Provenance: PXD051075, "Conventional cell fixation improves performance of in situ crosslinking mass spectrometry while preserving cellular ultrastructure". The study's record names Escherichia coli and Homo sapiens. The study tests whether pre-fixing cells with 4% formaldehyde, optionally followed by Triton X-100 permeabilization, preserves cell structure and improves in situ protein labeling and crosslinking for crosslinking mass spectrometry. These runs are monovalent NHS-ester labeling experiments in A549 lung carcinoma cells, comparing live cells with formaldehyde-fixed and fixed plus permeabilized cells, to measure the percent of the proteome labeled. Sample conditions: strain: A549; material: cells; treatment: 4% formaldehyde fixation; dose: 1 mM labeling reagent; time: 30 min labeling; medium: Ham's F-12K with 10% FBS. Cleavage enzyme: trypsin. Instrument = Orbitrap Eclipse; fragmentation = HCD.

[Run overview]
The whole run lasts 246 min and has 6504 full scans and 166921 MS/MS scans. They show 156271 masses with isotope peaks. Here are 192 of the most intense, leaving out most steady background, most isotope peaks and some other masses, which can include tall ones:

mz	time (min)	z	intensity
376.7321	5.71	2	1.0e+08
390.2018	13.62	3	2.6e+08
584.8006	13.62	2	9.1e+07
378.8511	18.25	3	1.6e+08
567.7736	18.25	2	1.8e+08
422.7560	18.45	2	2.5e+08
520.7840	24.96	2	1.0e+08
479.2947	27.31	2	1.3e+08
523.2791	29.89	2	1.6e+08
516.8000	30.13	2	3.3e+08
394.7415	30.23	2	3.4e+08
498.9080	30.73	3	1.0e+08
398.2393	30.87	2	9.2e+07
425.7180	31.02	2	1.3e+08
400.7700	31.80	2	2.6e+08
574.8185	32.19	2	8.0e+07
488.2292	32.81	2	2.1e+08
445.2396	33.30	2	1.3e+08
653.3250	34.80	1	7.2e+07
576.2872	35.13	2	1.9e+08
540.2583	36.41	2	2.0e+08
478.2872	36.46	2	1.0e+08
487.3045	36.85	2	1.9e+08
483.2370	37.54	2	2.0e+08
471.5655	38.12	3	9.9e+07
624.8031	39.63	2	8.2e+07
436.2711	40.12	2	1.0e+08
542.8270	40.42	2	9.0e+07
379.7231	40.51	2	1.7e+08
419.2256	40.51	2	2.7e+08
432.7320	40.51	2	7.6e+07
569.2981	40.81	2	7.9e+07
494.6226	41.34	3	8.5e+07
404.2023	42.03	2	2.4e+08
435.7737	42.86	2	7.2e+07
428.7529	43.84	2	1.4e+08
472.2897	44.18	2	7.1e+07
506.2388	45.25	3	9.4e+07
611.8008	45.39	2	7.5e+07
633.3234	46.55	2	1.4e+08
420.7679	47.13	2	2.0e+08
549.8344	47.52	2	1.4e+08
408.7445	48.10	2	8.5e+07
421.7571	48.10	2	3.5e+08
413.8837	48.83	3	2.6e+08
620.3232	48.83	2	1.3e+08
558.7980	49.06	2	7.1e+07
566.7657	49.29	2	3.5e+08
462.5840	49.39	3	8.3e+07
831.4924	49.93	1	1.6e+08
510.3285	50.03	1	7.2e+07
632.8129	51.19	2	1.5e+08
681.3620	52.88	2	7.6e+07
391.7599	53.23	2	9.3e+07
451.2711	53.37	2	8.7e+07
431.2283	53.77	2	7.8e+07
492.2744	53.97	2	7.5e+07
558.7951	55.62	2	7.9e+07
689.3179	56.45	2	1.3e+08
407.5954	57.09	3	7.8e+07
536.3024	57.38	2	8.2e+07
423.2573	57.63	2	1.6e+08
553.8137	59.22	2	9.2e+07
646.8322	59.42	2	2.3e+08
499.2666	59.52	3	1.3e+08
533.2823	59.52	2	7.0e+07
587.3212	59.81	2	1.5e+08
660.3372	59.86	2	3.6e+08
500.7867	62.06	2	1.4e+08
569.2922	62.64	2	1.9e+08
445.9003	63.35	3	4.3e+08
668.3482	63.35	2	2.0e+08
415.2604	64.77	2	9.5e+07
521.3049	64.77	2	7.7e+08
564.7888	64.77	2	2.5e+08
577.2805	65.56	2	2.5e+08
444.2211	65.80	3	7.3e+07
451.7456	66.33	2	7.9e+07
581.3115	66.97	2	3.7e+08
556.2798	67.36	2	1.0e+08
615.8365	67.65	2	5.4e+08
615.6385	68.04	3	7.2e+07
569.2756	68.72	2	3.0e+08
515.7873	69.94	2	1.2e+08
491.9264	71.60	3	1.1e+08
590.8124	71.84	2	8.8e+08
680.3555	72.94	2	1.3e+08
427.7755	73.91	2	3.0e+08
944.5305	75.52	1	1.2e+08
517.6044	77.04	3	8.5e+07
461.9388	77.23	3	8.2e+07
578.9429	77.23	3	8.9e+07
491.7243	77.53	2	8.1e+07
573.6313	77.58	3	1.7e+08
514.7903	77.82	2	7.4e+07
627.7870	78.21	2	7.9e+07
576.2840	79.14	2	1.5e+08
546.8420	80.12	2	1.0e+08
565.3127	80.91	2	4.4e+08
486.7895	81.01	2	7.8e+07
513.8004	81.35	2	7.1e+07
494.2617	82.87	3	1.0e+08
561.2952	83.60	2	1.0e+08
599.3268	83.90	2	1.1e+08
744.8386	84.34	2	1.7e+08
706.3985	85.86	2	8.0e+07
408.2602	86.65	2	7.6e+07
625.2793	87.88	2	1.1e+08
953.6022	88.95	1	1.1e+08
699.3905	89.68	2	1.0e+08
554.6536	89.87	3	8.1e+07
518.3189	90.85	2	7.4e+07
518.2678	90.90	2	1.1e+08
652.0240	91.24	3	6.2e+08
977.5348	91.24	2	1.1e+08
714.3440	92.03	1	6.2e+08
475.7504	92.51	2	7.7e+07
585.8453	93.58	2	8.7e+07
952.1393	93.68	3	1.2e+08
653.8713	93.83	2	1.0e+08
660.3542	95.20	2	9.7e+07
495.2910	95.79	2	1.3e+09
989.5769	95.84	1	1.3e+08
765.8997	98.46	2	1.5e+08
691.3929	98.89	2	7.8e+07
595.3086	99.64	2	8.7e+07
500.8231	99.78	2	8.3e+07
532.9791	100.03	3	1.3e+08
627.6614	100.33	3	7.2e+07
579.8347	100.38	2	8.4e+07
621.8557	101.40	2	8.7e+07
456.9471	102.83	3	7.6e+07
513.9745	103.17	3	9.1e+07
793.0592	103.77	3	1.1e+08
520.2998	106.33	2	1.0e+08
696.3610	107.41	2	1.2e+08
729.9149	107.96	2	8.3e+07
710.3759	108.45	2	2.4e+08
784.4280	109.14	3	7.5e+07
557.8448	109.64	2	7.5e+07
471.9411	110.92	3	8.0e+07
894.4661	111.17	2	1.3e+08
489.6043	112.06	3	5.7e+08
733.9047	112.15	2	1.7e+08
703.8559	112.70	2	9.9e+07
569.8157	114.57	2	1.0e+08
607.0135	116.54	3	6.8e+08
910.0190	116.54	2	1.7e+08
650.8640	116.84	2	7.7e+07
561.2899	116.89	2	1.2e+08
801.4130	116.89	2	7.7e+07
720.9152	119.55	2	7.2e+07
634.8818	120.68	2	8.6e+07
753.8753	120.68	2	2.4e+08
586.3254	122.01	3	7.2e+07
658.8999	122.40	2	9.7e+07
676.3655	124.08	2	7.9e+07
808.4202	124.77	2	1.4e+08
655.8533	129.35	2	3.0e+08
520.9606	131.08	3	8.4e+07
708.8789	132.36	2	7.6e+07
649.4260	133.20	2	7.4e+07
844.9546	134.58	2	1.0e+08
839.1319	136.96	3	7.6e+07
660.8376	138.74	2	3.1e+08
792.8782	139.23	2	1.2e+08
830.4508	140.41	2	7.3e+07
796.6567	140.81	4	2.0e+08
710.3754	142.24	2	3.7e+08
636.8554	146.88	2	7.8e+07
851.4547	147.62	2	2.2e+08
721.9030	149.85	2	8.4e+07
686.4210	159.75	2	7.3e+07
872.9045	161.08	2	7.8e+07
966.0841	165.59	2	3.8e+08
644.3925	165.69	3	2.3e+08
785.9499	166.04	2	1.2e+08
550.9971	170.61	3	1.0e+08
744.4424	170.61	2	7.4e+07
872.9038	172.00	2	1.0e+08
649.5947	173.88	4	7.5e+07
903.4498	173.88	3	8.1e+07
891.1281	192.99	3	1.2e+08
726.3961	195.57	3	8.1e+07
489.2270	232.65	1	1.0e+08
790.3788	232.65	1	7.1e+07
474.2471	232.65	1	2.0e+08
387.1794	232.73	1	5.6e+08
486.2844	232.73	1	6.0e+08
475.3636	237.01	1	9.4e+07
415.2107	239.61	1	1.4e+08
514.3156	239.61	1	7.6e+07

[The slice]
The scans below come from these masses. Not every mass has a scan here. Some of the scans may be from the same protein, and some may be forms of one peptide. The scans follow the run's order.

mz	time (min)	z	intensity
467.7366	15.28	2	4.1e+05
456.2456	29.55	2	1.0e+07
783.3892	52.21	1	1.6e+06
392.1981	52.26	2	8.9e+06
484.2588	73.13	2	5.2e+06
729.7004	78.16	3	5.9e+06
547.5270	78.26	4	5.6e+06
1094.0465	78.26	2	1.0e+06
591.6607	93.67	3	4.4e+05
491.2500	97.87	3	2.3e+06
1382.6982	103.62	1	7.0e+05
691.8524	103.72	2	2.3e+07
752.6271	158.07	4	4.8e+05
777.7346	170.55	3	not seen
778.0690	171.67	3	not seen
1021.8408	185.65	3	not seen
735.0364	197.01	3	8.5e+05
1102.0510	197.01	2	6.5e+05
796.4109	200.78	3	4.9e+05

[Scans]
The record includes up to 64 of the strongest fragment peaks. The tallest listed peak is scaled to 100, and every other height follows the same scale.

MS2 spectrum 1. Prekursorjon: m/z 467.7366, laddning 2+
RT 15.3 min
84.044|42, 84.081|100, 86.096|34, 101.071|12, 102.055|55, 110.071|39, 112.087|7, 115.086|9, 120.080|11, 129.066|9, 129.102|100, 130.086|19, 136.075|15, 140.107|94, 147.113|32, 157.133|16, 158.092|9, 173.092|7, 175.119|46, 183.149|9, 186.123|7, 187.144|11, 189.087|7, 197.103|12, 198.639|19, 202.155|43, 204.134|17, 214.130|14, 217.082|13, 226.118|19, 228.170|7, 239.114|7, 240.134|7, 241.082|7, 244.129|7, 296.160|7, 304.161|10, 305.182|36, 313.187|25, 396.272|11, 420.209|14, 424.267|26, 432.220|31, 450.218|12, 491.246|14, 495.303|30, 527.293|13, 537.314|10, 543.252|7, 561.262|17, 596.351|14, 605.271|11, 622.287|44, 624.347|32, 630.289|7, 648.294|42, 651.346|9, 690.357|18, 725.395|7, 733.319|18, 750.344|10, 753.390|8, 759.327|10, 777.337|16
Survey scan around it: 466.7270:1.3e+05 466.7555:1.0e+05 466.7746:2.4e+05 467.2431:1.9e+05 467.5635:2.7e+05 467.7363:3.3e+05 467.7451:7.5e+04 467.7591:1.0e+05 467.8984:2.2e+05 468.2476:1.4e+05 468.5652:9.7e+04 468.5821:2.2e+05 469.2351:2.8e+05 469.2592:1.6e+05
First choice: K(prop)QMADTGK (prob. 0.85)
Fragment ions: 129.102: y1-H2O | 84.081: Imm-K-NH3 | 622.287: y6 | 84.044: Imm-Q-NH3 | 305.182: y3 | 147.113: y1 | 313.187: b2 | 130.086: y1-NH3 | 733.319: y7-NH3 | 204.134: y2 | 157.133: a1 | 420.209: y4 | 491.246: y5 | 101.071: Imm-Q | 750.344: y7 | 186.123: y2-H2O | 296.160: b2-NH3 | 630.289: b5

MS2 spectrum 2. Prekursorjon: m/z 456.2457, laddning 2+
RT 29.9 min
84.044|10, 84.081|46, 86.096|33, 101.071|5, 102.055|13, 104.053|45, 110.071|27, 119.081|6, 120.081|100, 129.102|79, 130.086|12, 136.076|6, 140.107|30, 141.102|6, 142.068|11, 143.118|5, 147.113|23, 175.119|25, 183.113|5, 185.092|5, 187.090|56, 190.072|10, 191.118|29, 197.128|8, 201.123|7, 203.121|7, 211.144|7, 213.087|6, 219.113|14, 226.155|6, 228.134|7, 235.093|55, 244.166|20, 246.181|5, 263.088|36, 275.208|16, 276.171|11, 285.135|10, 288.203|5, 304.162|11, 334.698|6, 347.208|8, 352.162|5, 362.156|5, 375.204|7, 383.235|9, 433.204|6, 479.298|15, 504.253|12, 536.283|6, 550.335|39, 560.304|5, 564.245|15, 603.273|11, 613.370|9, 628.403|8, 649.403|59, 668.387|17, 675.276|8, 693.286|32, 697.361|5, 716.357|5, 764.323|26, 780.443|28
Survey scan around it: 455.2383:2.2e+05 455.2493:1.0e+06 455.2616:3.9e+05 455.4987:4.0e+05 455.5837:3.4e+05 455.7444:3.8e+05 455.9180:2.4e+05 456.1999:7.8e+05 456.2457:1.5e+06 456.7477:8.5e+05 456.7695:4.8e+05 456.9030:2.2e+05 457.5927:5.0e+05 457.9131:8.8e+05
First choice: MMVAGFKK (prob. 0.99)
Fragment ions: 120.081: Imm-F | 129.102: y1-H2O | 649.403: y6 | 235.093: a2 | 84.081: Imm-K-NH3 | 104.053: Imm-M | 550.335: y5 | 263.088: b2 | 780.443: y7 | 147.113: y1 | 275.208: y2 | 479.298: y4 | 130.086: y1-NH3 | 375.204: int. VAGF | 228.134: int. VAG | 362.156: b3
Likely also present: FAEMEER, charge 2, m/z 456.20; its peaks: 175.119: y1 | 219.113: b2 | 304.162: y2 | 433.204: y3 | 564.245: y4 | 693.286: y5 | 764.323: y6

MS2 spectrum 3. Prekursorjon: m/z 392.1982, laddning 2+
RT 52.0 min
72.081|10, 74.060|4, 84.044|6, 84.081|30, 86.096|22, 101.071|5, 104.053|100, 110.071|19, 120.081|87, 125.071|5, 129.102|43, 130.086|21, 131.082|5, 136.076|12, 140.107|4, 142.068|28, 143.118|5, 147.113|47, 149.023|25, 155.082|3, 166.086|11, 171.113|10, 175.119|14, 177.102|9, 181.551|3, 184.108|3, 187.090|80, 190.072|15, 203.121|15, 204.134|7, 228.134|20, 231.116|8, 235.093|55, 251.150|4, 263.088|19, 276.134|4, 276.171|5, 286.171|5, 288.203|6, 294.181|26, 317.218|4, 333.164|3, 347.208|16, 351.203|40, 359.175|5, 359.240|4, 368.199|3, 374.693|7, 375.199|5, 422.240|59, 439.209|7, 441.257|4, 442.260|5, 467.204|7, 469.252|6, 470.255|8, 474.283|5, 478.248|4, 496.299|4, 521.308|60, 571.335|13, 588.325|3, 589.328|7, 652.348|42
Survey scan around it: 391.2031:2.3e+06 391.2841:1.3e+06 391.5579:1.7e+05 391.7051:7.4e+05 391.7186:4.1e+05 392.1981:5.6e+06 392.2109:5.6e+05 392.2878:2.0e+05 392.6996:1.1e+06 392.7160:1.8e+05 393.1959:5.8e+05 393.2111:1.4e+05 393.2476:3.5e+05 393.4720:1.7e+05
Against scan 2, the neutral mass is about 128.10 Da lighter. Recurring here: that scan's b2 and y1. Moved by the same mass: scan 2's y4 to 351.203 (y3 here), y5 to 422.240 (y4 here), y6 to 521.308 (y5 here), y7 to 652.348 (y6 here).
First choice: MMVAGFK (prob. 0.99)
Fragment ions: 104.053: Imm-M | 120.081: Imm-F | 521.308: y5 | 422.240: y4 | 235.093: a2 | 147.113: y1 | 129.102: y1-H2O | 652.348: y6 | 351.203: y3 | 84.081: Imm-K-NH3 | 294.181: y2 | 130.086: y1-NH3 | 228.134: int. VAG | 263.088: b2 | 203.121: int. MV-CO | 72.081: Imm-V | 171.113: int. VA | 231.116: int. MV | 359.175: int. MVAG | 276.171: y2-H2O | 143.118: int. VA-CO | 276.134: int. AGF

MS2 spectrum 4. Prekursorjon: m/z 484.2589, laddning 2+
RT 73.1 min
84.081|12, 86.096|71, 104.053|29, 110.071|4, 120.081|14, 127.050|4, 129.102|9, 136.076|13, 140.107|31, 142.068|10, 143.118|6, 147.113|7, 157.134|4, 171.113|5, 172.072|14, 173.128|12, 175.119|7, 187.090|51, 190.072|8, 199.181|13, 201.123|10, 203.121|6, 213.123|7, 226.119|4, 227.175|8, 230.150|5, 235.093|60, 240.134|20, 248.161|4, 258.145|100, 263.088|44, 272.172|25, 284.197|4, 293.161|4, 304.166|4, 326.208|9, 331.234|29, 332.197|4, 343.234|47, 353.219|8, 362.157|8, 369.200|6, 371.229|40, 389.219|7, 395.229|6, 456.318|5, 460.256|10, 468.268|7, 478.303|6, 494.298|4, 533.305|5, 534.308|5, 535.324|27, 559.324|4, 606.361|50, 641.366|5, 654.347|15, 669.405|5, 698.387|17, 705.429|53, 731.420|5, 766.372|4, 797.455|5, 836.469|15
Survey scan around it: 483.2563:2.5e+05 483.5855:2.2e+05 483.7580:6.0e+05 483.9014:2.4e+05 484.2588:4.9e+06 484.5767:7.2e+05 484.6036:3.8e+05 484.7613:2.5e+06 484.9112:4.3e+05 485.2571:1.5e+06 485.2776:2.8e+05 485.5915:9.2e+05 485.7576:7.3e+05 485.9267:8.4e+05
Against scan 2, the neutral mass is about 56.03 Da heavier. Recurring here: scan 2's b2, b3 and y1. Shifted by that mass: scan 2's y2 to 331.234, y4 to 535.324, y5 to 606.361, y6 to 705.429, y7 to 836.469.
First choice: MMVAGFK(prop)K (prob. 0.90)
Fragment ions: 235.093: a2 | 705.429: y6 | 606.361: y5 | 263.088: b2 | 104.053: Imm-M | 331.234: y2 | 535.324: y4 | 836.469: y7 | 120.081: Imm-F | 84.081: Imm-K-NH3 | 460.256: int. AGFK(prop) | 129.102: y1-H2O | 353.219: y6²⁺ | 362.157: b3 | 389.219: int. GFK(prop) | 147.113: y1 | 478.303: y3

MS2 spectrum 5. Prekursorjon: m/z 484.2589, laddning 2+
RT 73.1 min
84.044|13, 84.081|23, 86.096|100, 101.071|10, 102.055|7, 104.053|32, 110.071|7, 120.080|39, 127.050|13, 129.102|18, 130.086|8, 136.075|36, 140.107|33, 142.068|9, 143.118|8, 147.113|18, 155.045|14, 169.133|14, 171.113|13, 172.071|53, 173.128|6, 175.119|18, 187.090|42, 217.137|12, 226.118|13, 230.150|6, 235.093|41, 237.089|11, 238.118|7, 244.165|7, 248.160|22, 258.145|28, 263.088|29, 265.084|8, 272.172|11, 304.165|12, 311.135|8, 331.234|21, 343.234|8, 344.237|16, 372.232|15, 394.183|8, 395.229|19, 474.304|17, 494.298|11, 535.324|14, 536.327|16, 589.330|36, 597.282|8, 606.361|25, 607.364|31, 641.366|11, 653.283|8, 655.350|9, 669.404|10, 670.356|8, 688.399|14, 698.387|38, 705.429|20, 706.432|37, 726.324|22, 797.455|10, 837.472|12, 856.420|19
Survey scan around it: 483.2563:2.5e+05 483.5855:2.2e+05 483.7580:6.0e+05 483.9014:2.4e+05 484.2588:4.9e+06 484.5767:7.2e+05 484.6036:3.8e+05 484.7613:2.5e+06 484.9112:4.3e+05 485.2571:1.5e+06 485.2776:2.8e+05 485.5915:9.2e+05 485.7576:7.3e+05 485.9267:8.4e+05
The same precursor as scan 4 and at about the same time. Shared peaks include that scan's b2, y1, y2, y4, y5 and y6.
First choice: MMVAGFK(prop)K (prob. 0.90)
Fragment ions: 235.093: a2 | 120.080: Imm-F | 589.330: y5-NH3 | 104.053: Imm-M | 263.088: b2 | 606.361: y5 | 84.081: Imm-K-NH3 | 331.234: y2 | 705.429: y6 | 147.113: y1 | 129.102: y1-H2O | 535.324: y4 | 688.399: y6-NH3 | 130.086: y1-NH3

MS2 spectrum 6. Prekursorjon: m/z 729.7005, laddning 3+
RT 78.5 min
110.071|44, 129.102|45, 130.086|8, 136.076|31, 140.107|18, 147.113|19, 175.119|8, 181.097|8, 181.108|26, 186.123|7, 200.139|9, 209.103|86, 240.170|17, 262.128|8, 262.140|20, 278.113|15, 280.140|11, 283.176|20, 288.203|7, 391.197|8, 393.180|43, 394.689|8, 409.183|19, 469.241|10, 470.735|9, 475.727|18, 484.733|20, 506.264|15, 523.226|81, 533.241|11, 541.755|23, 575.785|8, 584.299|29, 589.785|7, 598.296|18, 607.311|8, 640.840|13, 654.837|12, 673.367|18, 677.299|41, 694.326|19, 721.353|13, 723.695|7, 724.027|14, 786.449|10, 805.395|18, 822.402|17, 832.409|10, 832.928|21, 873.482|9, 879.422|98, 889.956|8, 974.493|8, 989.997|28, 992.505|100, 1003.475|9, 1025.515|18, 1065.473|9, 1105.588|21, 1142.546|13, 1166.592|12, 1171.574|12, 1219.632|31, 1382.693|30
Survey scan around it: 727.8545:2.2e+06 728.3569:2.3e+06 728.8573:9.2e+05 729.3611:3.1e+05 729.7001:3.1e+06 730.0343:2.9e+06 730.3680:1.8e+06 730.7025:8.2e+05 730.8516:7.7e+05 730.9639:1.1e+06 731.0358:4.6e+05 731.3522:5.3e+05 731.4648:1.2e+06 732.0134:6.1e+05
First choice: HAAENPGKYNILGTNTIMDK (prob. 0.99)
Fragment ions: 992.505: y9 | 879.422: y8 | 209.103: b2 | 523.226: b5 | 129.102: y1-H2O | 110.071: Imm-H | 393.180: y3 | 677.299: b7 | 136.076: Imm-Y | 1219.632: y11 | 1382.693: y12 | 989.997: y18²⁺ | 181.108: a2 | 541.755: b10²⁺ | 1105.588: y10 | 283.176: int. PGK | 484.733: b9²⁺ | 262.140: y2 | 147.113: y1 | 409.183: b4 | 475.727: b9-H2O²⁺ | 805.395: b8 | 1025.515: y19²⁺ | 598.296: b11²⁺ | 673.367: int. PGKYNI | 822.402: y7 | 278.113: int. YN | 506.264: y4 | 724.027: p-NH3³⁺ | 721.353: y6 | 654.837: b12²⁺ | 533.241: b10-NH3²⁺ | 280.140: b3 | 832.409: b16-H2O²⁺ | 1065.473: b10-NH3 | 130.086: y1-NH3 | 262.128: b3-H2O | 607.311: y5 | 889.956: y16²⁺ | 974.493: y9-H2O | 394.689: b8-NH3²⁺ | 391.197: int. YNI | 723.695: p-H2O³⁺ | 186.123: int. GK | 589.785: b11-NH3²⁺

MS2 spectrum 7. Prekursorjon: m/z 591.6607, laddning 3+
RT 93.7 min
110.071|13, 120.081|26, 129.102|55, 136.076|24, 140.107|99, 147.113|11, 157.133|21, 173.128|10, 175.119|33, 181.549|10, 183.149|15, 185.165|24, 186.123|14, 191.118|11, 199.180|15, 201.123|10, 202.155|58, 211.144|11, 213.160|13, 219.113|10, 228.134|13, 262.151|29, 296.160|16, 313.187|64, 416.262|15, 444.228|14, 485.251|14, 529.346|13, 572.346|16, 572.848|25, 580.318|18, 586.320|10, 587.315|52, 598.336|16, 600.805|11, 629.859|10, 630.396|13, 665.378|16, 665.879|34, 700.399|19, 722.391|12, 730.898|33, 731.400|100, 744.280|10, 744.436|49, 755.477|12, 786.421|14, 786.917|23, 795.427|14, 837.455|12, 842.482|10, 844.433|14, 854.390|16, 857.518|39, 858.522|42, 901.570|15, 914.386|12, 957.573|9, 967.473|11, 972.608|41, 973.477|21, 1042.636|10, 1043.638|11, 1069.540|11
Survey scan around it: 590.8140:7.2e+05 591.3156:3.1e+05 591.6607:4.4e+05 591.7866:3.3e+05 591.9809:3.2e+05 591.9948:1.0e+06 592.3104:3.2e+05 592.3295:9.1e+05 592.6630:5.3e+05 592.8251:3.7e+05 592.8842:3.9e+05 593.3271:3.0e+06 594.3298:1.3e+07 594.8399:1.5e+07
First choice: K(prop)QMADTGKLNTLLQR (prob. 0.90)
Fragment ions: 313.187: b2 | 744.436: y6 | 858.522: y7+i | 857.518: y7 | 730.898: y13²⁺ | 175.119: y1 | 786.917: y14-NH3²⁺+i | 157.133: a1 | 296.160: b2-NH3 | 665.378: y12²⁺ | 572.346: y10²⁺ | 416.262: y3 | 444.228: b3 | 786.421: y14-NH3²⁺ | 529.346: y4 | 630.396: y5 | 722.391: y13-NH3²⁺ | 1043.638: y9+i | 1042.636: y9 | 629.859: y11²⁺

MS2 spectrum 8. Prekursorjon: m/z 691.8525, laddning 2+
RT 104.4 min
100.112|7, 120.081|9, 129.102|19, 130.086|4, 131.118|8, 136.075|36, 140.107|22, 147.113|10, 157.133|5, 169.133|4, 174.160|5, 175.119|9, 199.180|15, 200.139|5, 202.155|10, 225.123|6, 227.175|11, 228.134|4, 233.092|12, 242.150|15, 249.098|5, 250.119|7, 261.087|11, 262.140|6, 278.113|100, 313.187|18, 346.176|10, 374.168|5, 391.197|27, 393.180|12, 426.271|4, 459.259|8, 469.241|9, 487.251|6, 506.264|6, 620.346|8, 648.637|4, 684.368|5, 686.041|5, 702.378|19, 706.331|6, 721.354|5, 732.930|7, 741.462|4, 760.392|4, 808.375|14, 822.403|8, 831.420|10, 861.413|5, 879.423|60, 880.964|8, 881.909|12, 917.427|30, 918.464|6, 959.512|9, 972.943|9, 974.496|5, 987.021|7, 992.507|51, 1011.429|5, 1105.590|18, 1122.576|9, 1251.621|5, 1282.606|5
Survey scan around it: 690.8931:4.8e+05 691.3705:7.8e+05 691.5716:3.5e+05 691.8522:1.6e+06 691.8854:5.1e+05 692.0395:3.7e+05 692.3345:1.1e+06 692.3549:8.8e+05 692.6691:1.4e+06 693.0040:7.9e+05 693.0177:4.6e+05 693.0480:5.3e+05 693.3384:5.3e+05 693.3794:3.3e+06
Compared with scan 6, this peptide measures about 804.39 Da lighter. The peaks in common include that scan's y2, y3, y4, y6, y7, y8, y9 and y10.
First choice: YNILGTNTIMDK (prob. 0.99)
Fragment ions: 278.113: b2 | 879.423: y8 | 992.507: y9 | 136.075: Imm-Y | 391.197: b3 | 129.102: y1-H2O | 1105.590: y10 | 199.180: int. IL-CO | 393.180: y3 | 261.087: b2-NH3 | 227.175: int. IL | 147.113: y1 | 822.403: y7 | 250.119: a2 | 487.251: b4-NH3 | 506.264: y4 | 262.140: y2 | 200.139: int. NI-CO | 721.354: y6 | 374.168: b3-NH3 | 974.496: y9-H2O | 861.413: y8-H2O | 228.134: int. NI | 130.086: y1-NH3
Likely also present: LQAFGFC(cam)EYKEPESTLR, charge 3, m/z 692.34; its peaks: 175.119: y1 | 242.150: b2 | 313.187: b3 | 702.378: y6 | 831.420: y7 | 959.512: y8 | 1122.576: y9 | 1251.621: y10

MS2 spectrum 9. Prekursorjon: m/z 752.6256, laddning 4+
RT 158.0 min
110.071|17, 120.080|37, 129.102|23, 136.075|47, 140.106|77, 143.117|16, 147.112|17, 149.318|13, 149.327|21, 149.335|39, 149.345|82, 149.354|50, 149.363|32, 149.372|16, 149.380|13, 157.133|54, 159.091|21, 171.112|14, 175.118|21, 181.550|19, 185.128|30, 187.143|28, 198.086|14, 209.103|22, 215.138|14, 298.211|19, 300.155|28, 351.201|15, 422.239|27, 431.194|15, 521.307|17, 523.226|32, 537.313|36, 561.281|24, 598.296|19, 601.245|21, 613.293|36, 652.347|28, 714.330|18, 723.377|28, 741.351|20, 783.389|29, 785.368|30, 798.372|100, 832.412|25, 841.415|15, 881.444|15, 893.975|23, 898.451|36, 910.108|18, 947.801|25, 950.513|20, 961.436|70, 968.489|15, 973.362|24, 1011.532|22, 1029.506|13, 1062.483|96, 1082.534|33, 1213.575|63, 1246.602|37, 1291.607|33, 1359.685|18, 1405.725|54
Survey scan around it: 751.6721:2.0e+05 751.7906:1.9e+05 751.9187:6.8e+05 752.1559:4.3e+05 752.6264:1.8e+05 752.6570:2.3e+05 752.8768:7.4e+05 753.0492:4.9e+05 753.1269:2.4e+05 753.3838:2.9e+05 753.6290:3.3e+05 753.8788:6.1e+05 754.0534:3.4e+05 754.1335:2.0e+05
Against scan 6, the neutral mass is about 820.39 Da heavier. Shared peaks include that scan's b2, b5, b11²⁺ and y1. Shifted by that mass: that scan's y2 to 1082.534 (y9 here), y3 to 1213.575 (y10 here).
First choice: HAAENPGKYNILGTNTIMDK(prop)MMVAGFK (prob. 0.90)
Fragment ions: 1213.575: y10 | 136.075: Imm-Y | 120.080: Imm-F | 1082.534: y9 | 523.226: b5 | 783.389: y7 | 652.347: y6 | 422.239: y4 | 832.412: b16-H2O²⁺ | 561.281: b16³⁺ | 129.102: y1-H2O | 209.103: b2 | 598.296: b11²⁺ | 147.112: y1 | 110.071: Imm-H | 521.307: y5 | 351.201: y3 | 431.194: int. MDK(prop) | 841.415: b16²⁺

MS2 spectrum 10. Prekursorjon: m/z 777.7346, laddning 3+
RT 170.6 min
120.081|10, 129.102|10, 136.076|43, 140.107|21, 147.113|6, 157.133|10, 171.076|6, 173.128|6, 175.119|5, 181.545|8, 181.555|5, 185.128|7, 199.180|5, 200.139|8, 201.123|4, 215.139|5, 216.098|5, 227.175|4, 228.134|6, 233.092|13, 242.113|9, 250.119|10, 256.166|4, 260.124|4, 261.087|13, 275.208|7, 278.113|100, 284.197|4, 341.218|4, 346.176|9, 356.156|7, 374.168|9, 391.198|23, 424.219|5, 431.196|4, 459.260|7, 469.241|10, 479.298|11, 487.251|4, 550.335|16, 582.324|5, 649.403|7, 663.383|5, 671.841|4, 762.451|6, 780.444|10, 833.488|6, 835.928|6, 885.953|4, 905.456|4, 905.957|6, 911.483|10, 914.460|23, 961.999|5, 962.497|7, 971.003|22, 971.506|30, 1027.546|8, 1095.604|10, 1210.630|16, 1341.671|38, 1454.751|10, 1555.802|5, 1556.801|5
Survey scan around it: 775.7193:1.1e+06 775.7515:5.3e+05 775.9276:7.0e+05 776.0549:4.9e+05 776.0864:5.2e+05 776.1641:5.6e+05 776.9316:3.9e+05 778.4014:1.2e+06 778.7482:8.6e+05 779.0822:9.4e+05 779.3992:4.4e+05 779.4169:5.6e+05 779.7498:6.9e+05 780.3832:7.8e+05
Compared with scan 8, this peptide measures about 948.49 Da heavier. Shared peaks include that scan's b2, b3 and y1. Moved by the same mass: that scan's y2 to 1210.630 (y10 here), y3 to 1341.671 (y11 here), y4 to 1454.751 (y12 here).
First choice: YNILGTNTIMDK(prop)MMVAGFKK (prob. 0.90)
Fragment ions: 278.113: b2 | 136.076: Imm-Y | 1341.671: y11 | 971.506: y17²⁺+i | 914.460: y16²⁺ | 391.198: b3 | 971.003: y17²⁺ | 550.335: y5 | 1210.630: y10 | 261.087: b2-NH3 | 479.298: y4 | 1454.751: y12 | 911.483: y8 | 1095.604: y9 | 129.102: y1-H2O | 120.081: Imm-F | 780.444: y7 | 250.119: a2 | 346.176: int. TIM | 374.168: b3-NH3 | 1027.546: y18²⁺ | 200.139: int. NI-CO | 275.208: y2 | 649.403: y6 | 962.497: y17-NH3²⁺ | 228.134: int. NI | 147.113: y1 | 905.957: y16-H2O²⁺+i | 1556.801: y13+i | 216.098: int. TN | 199.180: int. IL-CO | 1555.802: y13 | 961.999: y17-H2O²⁺ | 215.139: int. TI | 487.251: b4-NH3 | 227.175: int. IL | 905.456: y16-H2O²⁺ | 885.953: y15²⁺ | 284.197: int. ILG | 431.196: int. MDK(prop) | 341.218: int. NIL

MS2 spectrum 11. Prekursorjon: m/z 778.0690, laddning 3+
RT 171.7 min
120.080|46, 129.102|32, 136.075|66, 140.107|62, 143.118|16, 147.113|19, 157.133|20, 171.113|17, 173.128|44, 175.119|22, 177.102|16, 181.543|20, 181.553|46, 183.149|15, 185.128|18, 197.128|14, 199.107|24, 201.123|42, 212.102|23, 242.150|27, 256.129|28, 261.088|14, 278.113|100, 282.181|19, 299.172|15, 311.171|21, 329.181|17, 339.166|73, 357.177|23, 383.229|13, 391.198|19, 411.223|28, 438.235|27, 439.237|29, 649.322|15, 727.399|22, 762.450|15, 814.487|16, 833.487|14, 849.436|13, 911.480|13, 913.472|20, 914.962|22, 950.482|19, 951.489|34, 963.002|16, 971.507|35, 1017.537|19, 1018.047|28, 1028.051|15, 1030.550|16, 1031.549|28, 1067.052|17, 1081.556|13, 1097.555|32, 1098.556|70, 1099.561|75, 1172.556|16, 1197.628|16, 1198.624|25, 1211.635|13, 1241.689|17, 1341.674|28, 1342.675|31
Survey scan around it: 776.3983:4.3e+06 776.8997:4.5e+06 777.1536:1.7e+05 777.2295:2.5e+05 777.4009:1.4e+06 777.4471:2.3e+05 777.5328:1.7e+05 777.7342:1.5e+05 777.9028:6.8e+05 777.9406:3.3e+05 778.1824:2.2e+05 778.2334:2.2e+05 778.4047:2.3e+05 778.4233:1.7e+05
First choice: YNILGTNTIMDK(cam)MMVAGFKK (prob. 0.30)
Fragment ions: 278.113: b2 | 136.075: Imm-Y | 120.080: Imm-F | 971.507: y17²⁺ | 129.102: y1-H2O | 1342.675: y11 | 914.962: y16²⁺ | 311.171: int. NTI-H2O | 147.113: y1 | 391.198: b3 | 329.181: int. NTI | 963.002: y17-NH3²⁺ | 1028.051: y18²⁺ | 261.088: b2-NH3 | 1211.635: y10 | 911.480: y8

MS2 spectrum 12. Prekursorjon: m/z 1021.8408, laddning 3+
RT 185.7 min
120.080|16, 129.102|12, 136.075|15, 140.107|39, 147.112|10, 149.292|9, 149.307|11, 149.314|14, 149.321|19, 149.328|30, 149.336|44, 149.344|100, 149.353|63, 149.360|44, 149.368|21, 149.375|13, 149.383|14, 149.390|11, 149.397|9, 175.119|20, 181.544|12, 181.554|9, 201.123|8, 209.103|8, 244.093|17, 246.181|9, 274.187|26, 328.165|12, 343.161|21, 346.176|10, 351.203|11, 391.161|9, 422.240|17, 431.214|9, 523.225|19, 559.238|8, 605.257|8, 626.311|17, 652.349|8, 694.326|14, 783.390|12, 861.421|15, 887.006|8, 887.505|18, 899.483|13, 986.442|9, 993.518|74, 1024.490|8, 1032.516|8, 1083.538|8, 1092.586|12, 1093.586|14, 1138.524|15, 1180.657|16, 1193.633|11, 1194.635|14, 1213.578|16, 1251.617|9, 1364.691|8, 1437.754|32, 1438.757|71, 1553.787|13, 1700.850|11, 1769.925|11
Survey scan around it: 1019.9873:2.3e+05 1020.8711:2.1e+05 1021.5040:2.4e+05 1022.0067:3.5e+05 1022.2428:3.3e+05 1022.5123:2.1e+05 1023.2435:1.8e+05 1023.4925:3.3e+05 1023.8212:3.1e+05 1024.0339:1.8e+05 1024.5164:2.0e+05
Compared with scan 9, the neutral mass is about 56.03 Da heavier. Shared peaks include scan 9's b2, b5, y1, y3, y4, y6, y7 and y10. Moved by the same mass, divided by the ion's charge: scan 9's b11²⁺ to 626.311.
First choice: HAAENPGK(prop)YNILGTNTIMDK(prop)MMVAGFK (prob. 0.90)
Fragment ions: 523.225: b5 | 422.240: y4 | 626.311: b11²⁺ | 120.080: Imm-F | 1213.578: y10 | 1138.524: b10 | 861.421: b8 | 136.075: Imm-Y | 129.102: y1-H2O | 783.390: y7 | 351.203: y3 | 147.112: y1 | 431.214: b8²⁺ | 1251.617: b11 | 209.103: b2 | 1364.691: b12 | 652.349: y6 | 1024.490: b9

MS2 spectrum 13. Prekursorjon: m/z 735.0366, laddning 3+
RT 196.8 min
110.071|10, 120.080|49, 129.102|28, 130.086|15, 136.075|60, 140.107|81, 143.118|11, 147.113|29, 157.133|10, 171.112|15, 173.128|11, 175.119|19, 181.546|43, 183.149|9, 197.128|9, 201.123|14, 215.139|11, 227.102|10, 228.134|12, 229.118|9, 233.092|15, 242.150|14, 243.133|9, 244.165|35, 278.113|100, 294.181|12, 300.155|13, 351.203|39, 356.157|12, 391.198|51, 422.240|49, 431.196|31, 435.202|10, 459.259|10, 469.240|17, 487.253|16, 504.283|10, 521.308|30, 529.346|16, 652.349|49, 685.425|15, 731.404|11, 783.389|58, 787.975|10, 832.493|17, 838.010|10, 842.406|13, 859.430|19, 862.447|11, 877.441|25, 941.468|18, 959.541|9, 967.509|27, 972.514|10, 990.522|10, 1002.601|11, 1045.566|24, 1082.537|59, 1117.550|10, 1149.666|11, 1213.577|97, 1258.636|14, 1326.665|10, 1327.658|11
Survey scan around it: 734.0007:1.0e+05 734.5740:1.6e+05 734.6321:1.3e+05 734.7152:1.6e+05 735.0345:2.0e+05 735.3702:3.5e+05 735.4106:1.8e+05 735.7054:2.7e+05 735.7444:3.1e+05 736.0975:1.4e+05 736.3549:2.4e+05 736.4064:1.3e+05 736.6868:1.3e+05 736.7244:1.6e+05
Compared with scan 10, this peptide measures about 128.09 Da lighter. The peaks in common include scan 10's b2, b3 and y1. Shifted by that mass: that scan's y4 to 351.203 (y3 here), y5 to 422.240 (y4 here), y6 to 521.308 (y5 here), y7 to 652.349 (y6 here), y8 to 783.389 (y7 here).
First choice: YNILGTNTIMDK(prop)MMVAGFK (prob. 0.90)
Fragment ions: 278.113: b2 | 1213.577: y10 | 136.075: Imm-Y | 1082.537: y9 | 783.389: y7 | 391.198: b3 | 422.240: y4 | 652.349: y6 | 120.080: Imm-F | 351.203: y3 | 431.196: int. MDK(prop) | 521.308: y5 | 147.113: y1 | 129.102: y1-H2O | 967.509: y8 | 877.441: b8 | 859.430: b8-H2O | 487.253: b4-NH3 | 171.112: int. LG | 130.086: y1-NH3 | 300.155: int. DK(prop) | 294.181: y2 | 228.134: int. NI | 143.118: int. LG-CO | 215.139: int. TI | 1327.658: y11+i | 1326.665: y11 | 990.522: b9 | 504.283: b4 | 972.514: b9-H2O | 197.128: int. TI-H2O

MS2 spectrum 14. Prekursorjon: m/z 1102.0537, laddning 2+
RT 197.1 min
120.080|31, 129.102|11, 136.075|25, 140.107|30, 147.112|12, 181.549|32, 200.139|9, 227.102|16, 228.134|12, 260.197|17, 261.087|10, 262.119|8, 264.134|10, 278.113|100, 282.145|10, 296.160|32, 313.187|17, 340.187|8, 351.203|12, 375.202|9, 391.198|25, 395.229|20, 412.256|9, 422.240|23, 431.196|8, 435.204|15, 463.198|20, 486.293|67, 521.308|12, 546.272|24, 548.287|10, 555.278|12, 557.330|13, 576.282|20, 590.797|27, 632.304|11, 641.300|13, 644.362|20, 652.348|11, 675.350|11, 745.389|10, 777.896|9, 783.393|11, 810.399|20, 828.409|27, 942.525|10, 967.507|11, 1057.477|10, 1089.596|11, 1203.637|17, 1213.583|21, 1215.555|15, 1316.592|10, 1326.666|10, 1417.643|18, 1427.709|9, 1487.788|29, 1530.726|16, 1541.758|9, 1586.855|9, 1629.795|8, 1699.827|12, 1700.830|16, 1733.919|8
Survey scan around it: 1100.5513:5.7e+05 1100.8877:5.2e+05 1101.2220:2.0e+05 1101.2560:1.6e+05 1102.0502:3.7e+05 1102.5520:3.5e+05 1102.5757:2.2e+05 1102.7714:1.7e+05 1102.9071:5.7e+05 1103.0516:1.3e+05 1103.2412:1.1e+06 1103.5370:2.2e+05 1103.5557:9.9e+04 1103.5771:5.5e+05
Same neutral mass as scan 13, at another charge and at about the same time. Shared peaks include that scan's y3, y4, y5, y6, y7, y8, y10 and y11.
First choice: YNILGTNTIMDK(prop)MMVAGFK (prob. 0.90)
Fragment ions: 278.113: b2 | 120.080: Imm-F | 391.198: b3 | 136.075: Imm-Y | 422.240: y4 | 1213.583: y10 | 1700.830: y15+i | 521.308: y5 | 147.112: y1 | 228.134: int. VAG | 1699.827: y15 | 351.203: y3 | 652.348: y6 | 129.102: y1-H2O | 967.507: y8 | 783.393: y7 | 261.087: b2-NH3 | 1326.666: y11 | 1427.709: y12 | 375.202: int. VAGF | 1541.758: y13 | 431.196: int. MDK(prop)

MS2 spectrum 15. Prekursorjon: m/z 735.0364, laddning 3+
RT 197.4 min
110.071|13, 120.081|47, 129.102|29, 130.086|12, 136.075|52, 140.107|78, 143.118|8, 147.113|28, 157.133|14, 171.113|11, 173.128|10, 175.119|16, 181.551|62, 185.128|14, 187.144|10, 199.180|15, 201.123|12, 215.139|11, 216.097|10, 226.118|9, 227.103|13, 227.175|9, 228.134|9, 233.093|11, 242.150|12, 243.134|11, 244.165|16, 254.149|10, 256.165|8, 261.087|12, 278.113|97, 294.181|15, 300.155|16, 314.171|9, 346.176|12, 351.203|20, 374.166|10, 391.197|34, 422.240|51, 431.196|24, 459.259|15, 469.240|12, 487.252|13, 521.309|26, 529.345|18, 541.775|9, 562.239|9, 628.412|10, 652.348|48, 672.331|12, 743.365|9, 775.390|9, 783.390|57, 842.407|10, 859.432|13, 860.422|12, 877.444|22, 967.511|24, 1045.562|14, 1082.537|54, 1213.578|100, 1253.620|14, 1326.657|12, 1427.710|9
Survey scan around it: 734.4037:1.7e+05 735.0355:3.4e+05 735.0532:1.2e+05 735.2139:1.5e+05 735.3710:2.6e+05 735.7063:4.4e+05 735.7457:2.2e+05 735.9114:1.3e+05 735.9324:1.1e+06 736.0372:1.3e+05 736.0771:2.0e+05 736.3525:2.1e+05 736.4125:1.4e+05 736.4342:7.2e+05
Same precursor as scan 13. Recurring here: scan 13's y4, y5, y6, y7, y8, y9, y10 and y11.
First choice: YNILGTNTIMDK(prop)MMVAGFK (prob. 0.90)
Fragment ions: 1213.578: y10 | 278.113: b2 | 783.390: y7 | 1082.537: y9 | 136.075: Imm-Y | 422.240: y4 | 652.348: y6 | 120.081: Imm-F | 391.197: b3 | 129.102: y1-H2O | 147.113: y1 | 521.309: y5 | 431.196: int. MDK(prop) | 967.511: y8 | 877.444: b8 | 351.203: y3 | 300.155: int. DK(prop) | 294.181: y2 | 199.180: int. IL-CO | 487.252: b4-NH3 | 859.432: b8-H2O | 261.087: b2-NH3 | 860.422: b8-NH3 | 1326.657: y11 | 130.086: y1-NH3 | 215.139: int. TI | 171.113: int. LG | 216.097: int. TN | 374.166: int. GTNT | 187.144: int. TI-CO | 228.134: int. NI | 541.775: y9²⁺ | 1427.710: y12 | 227.175: int. IL | 562.239: int. MDK(prop)M | 143.118: int. LG-CO

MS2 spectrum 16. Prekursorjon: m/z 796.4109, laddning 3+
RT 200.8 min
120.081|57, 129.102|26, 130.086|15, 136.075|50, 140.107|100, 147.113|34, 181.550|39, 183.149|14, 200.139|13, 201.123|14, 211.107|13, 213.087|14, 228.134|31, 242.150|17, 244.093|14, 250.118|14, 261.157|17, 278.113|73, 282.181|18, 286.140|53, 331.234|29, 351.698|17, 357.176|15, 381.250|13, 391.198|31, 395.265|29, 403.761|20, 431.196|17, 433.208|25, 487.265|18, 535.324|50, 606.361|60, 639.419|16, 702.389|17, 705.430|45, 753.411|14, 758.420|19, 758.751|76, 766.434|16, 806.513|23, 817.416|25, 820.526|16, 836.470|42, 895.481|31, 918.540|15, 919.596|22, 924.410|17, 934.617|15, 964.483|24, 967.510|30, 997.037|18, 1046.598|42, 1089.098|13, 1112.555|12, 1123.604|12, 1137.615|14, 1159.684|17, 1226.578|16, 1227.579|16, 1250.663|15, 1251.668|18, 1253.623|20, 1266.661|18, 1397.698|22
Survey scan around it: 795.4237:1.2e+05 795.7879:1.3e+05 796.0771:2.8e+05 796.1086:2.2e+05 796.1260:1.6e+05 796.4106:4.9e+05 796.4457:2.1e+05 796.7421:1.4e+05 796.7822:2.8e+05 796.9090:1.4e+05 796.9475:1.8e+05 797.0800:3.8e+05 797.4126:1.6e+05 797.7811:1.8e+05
Against scan 10, the neutral mass is about 56.03 Da heavier. The peaks in common include scan 10's b2, b3 and y1. Shifted by that mass: scan 10's y2 to 331.234, y4 to 535.324, y5 to 606.361, y6 to 705.430, y7 to 836.470.
First choice: YNILGTNTIMDK(prop)MMVAGFK(prop)K (prob. 0.90)
Fragment ions: 278.113: b2 | 606.361: y5 | 120.081: Imm-F | 136.075: Imm-Y | 535.324: y4 | 705.430: y6 | 836.470: y7 | 147.113: y1 | 228.134: int. VAG | 391.198: b3 | 967.510: y8 | 331.234: y2 | 129.102: y1-H2O | 1397.698: y11 | 1266.661: y10 | 431.196: int. MDK(prop) | 130.086: y1-NH3 | 250.118: a2 | 1112.555: b19-NH3²⁺

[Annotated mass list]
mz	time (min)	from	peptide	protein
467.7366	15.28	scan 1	K(prop)QMADTGK	HNRNPU
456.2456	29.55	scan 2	MMVAGFKK	HNRNPU
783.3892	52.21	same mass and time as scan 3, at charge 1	MMVAGFK	HNRNPU
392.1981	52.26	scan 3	MMVAGFK	HNRNPU
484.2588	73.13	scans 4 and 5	MMVAGFK(prop)K	HNRNPU
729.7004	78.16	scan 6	HAAENPGKYNILGTNTIMDK	HNRNPU
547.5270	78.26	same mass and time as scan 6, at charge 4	HAAENPGKYNILGTNTIMDK	HNRNPU
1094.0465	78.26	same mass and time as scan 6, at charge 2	HAAENPGKYNILGTNTIMDK	HNRNPU
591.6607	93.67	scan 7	K(prop)QMADTGKLNTLLQR	HNRNPU
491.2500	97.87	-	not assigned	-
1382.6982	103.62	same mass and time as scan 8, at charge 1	YNILGTNTIMDK	HNRNPU
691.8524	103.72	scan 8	YNILGTNTIMDK	HNRNPU
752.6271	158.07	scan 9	HAAENPGKYNILGTNTIMDK(prop)MMVAGFK	HNRNPU
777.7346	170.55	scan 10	YNILGTNTIMDK(prop)MMVAGFKK	HNRNPU
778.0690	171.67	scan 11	YNILGTNTIMDK(cam)MMVAGFKK (only a guess)	HNRNPU, if the peptide is right
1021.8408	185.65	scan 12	HAAENPGK(prop)YNILGTNTIMDK(prop)MMVAGFK	HNRNPU
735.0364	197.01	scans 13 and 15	YNILGTNTIMDK(prop)MMVAGFK	HNRNPU
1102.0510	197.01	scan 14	YNILGTNTIMDK(prop)MMVAGFK	HNRNPU
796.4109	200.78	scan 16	YNILGTNTIMDK(prop)MMVAGFK(prop)K	HNRNPU

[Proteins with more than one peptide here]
- Scans 1, 2, 3, 4, 5, 6, 7, 8, 9, 10, 12, 13, 14, 15 and 16: 9 peptides of Heterogeneous nuclear ribonucleoprotein U (HNRNPU, Q00839). These scans cover residues 517-558 of its 825 residues. Scan 11 may belong here too.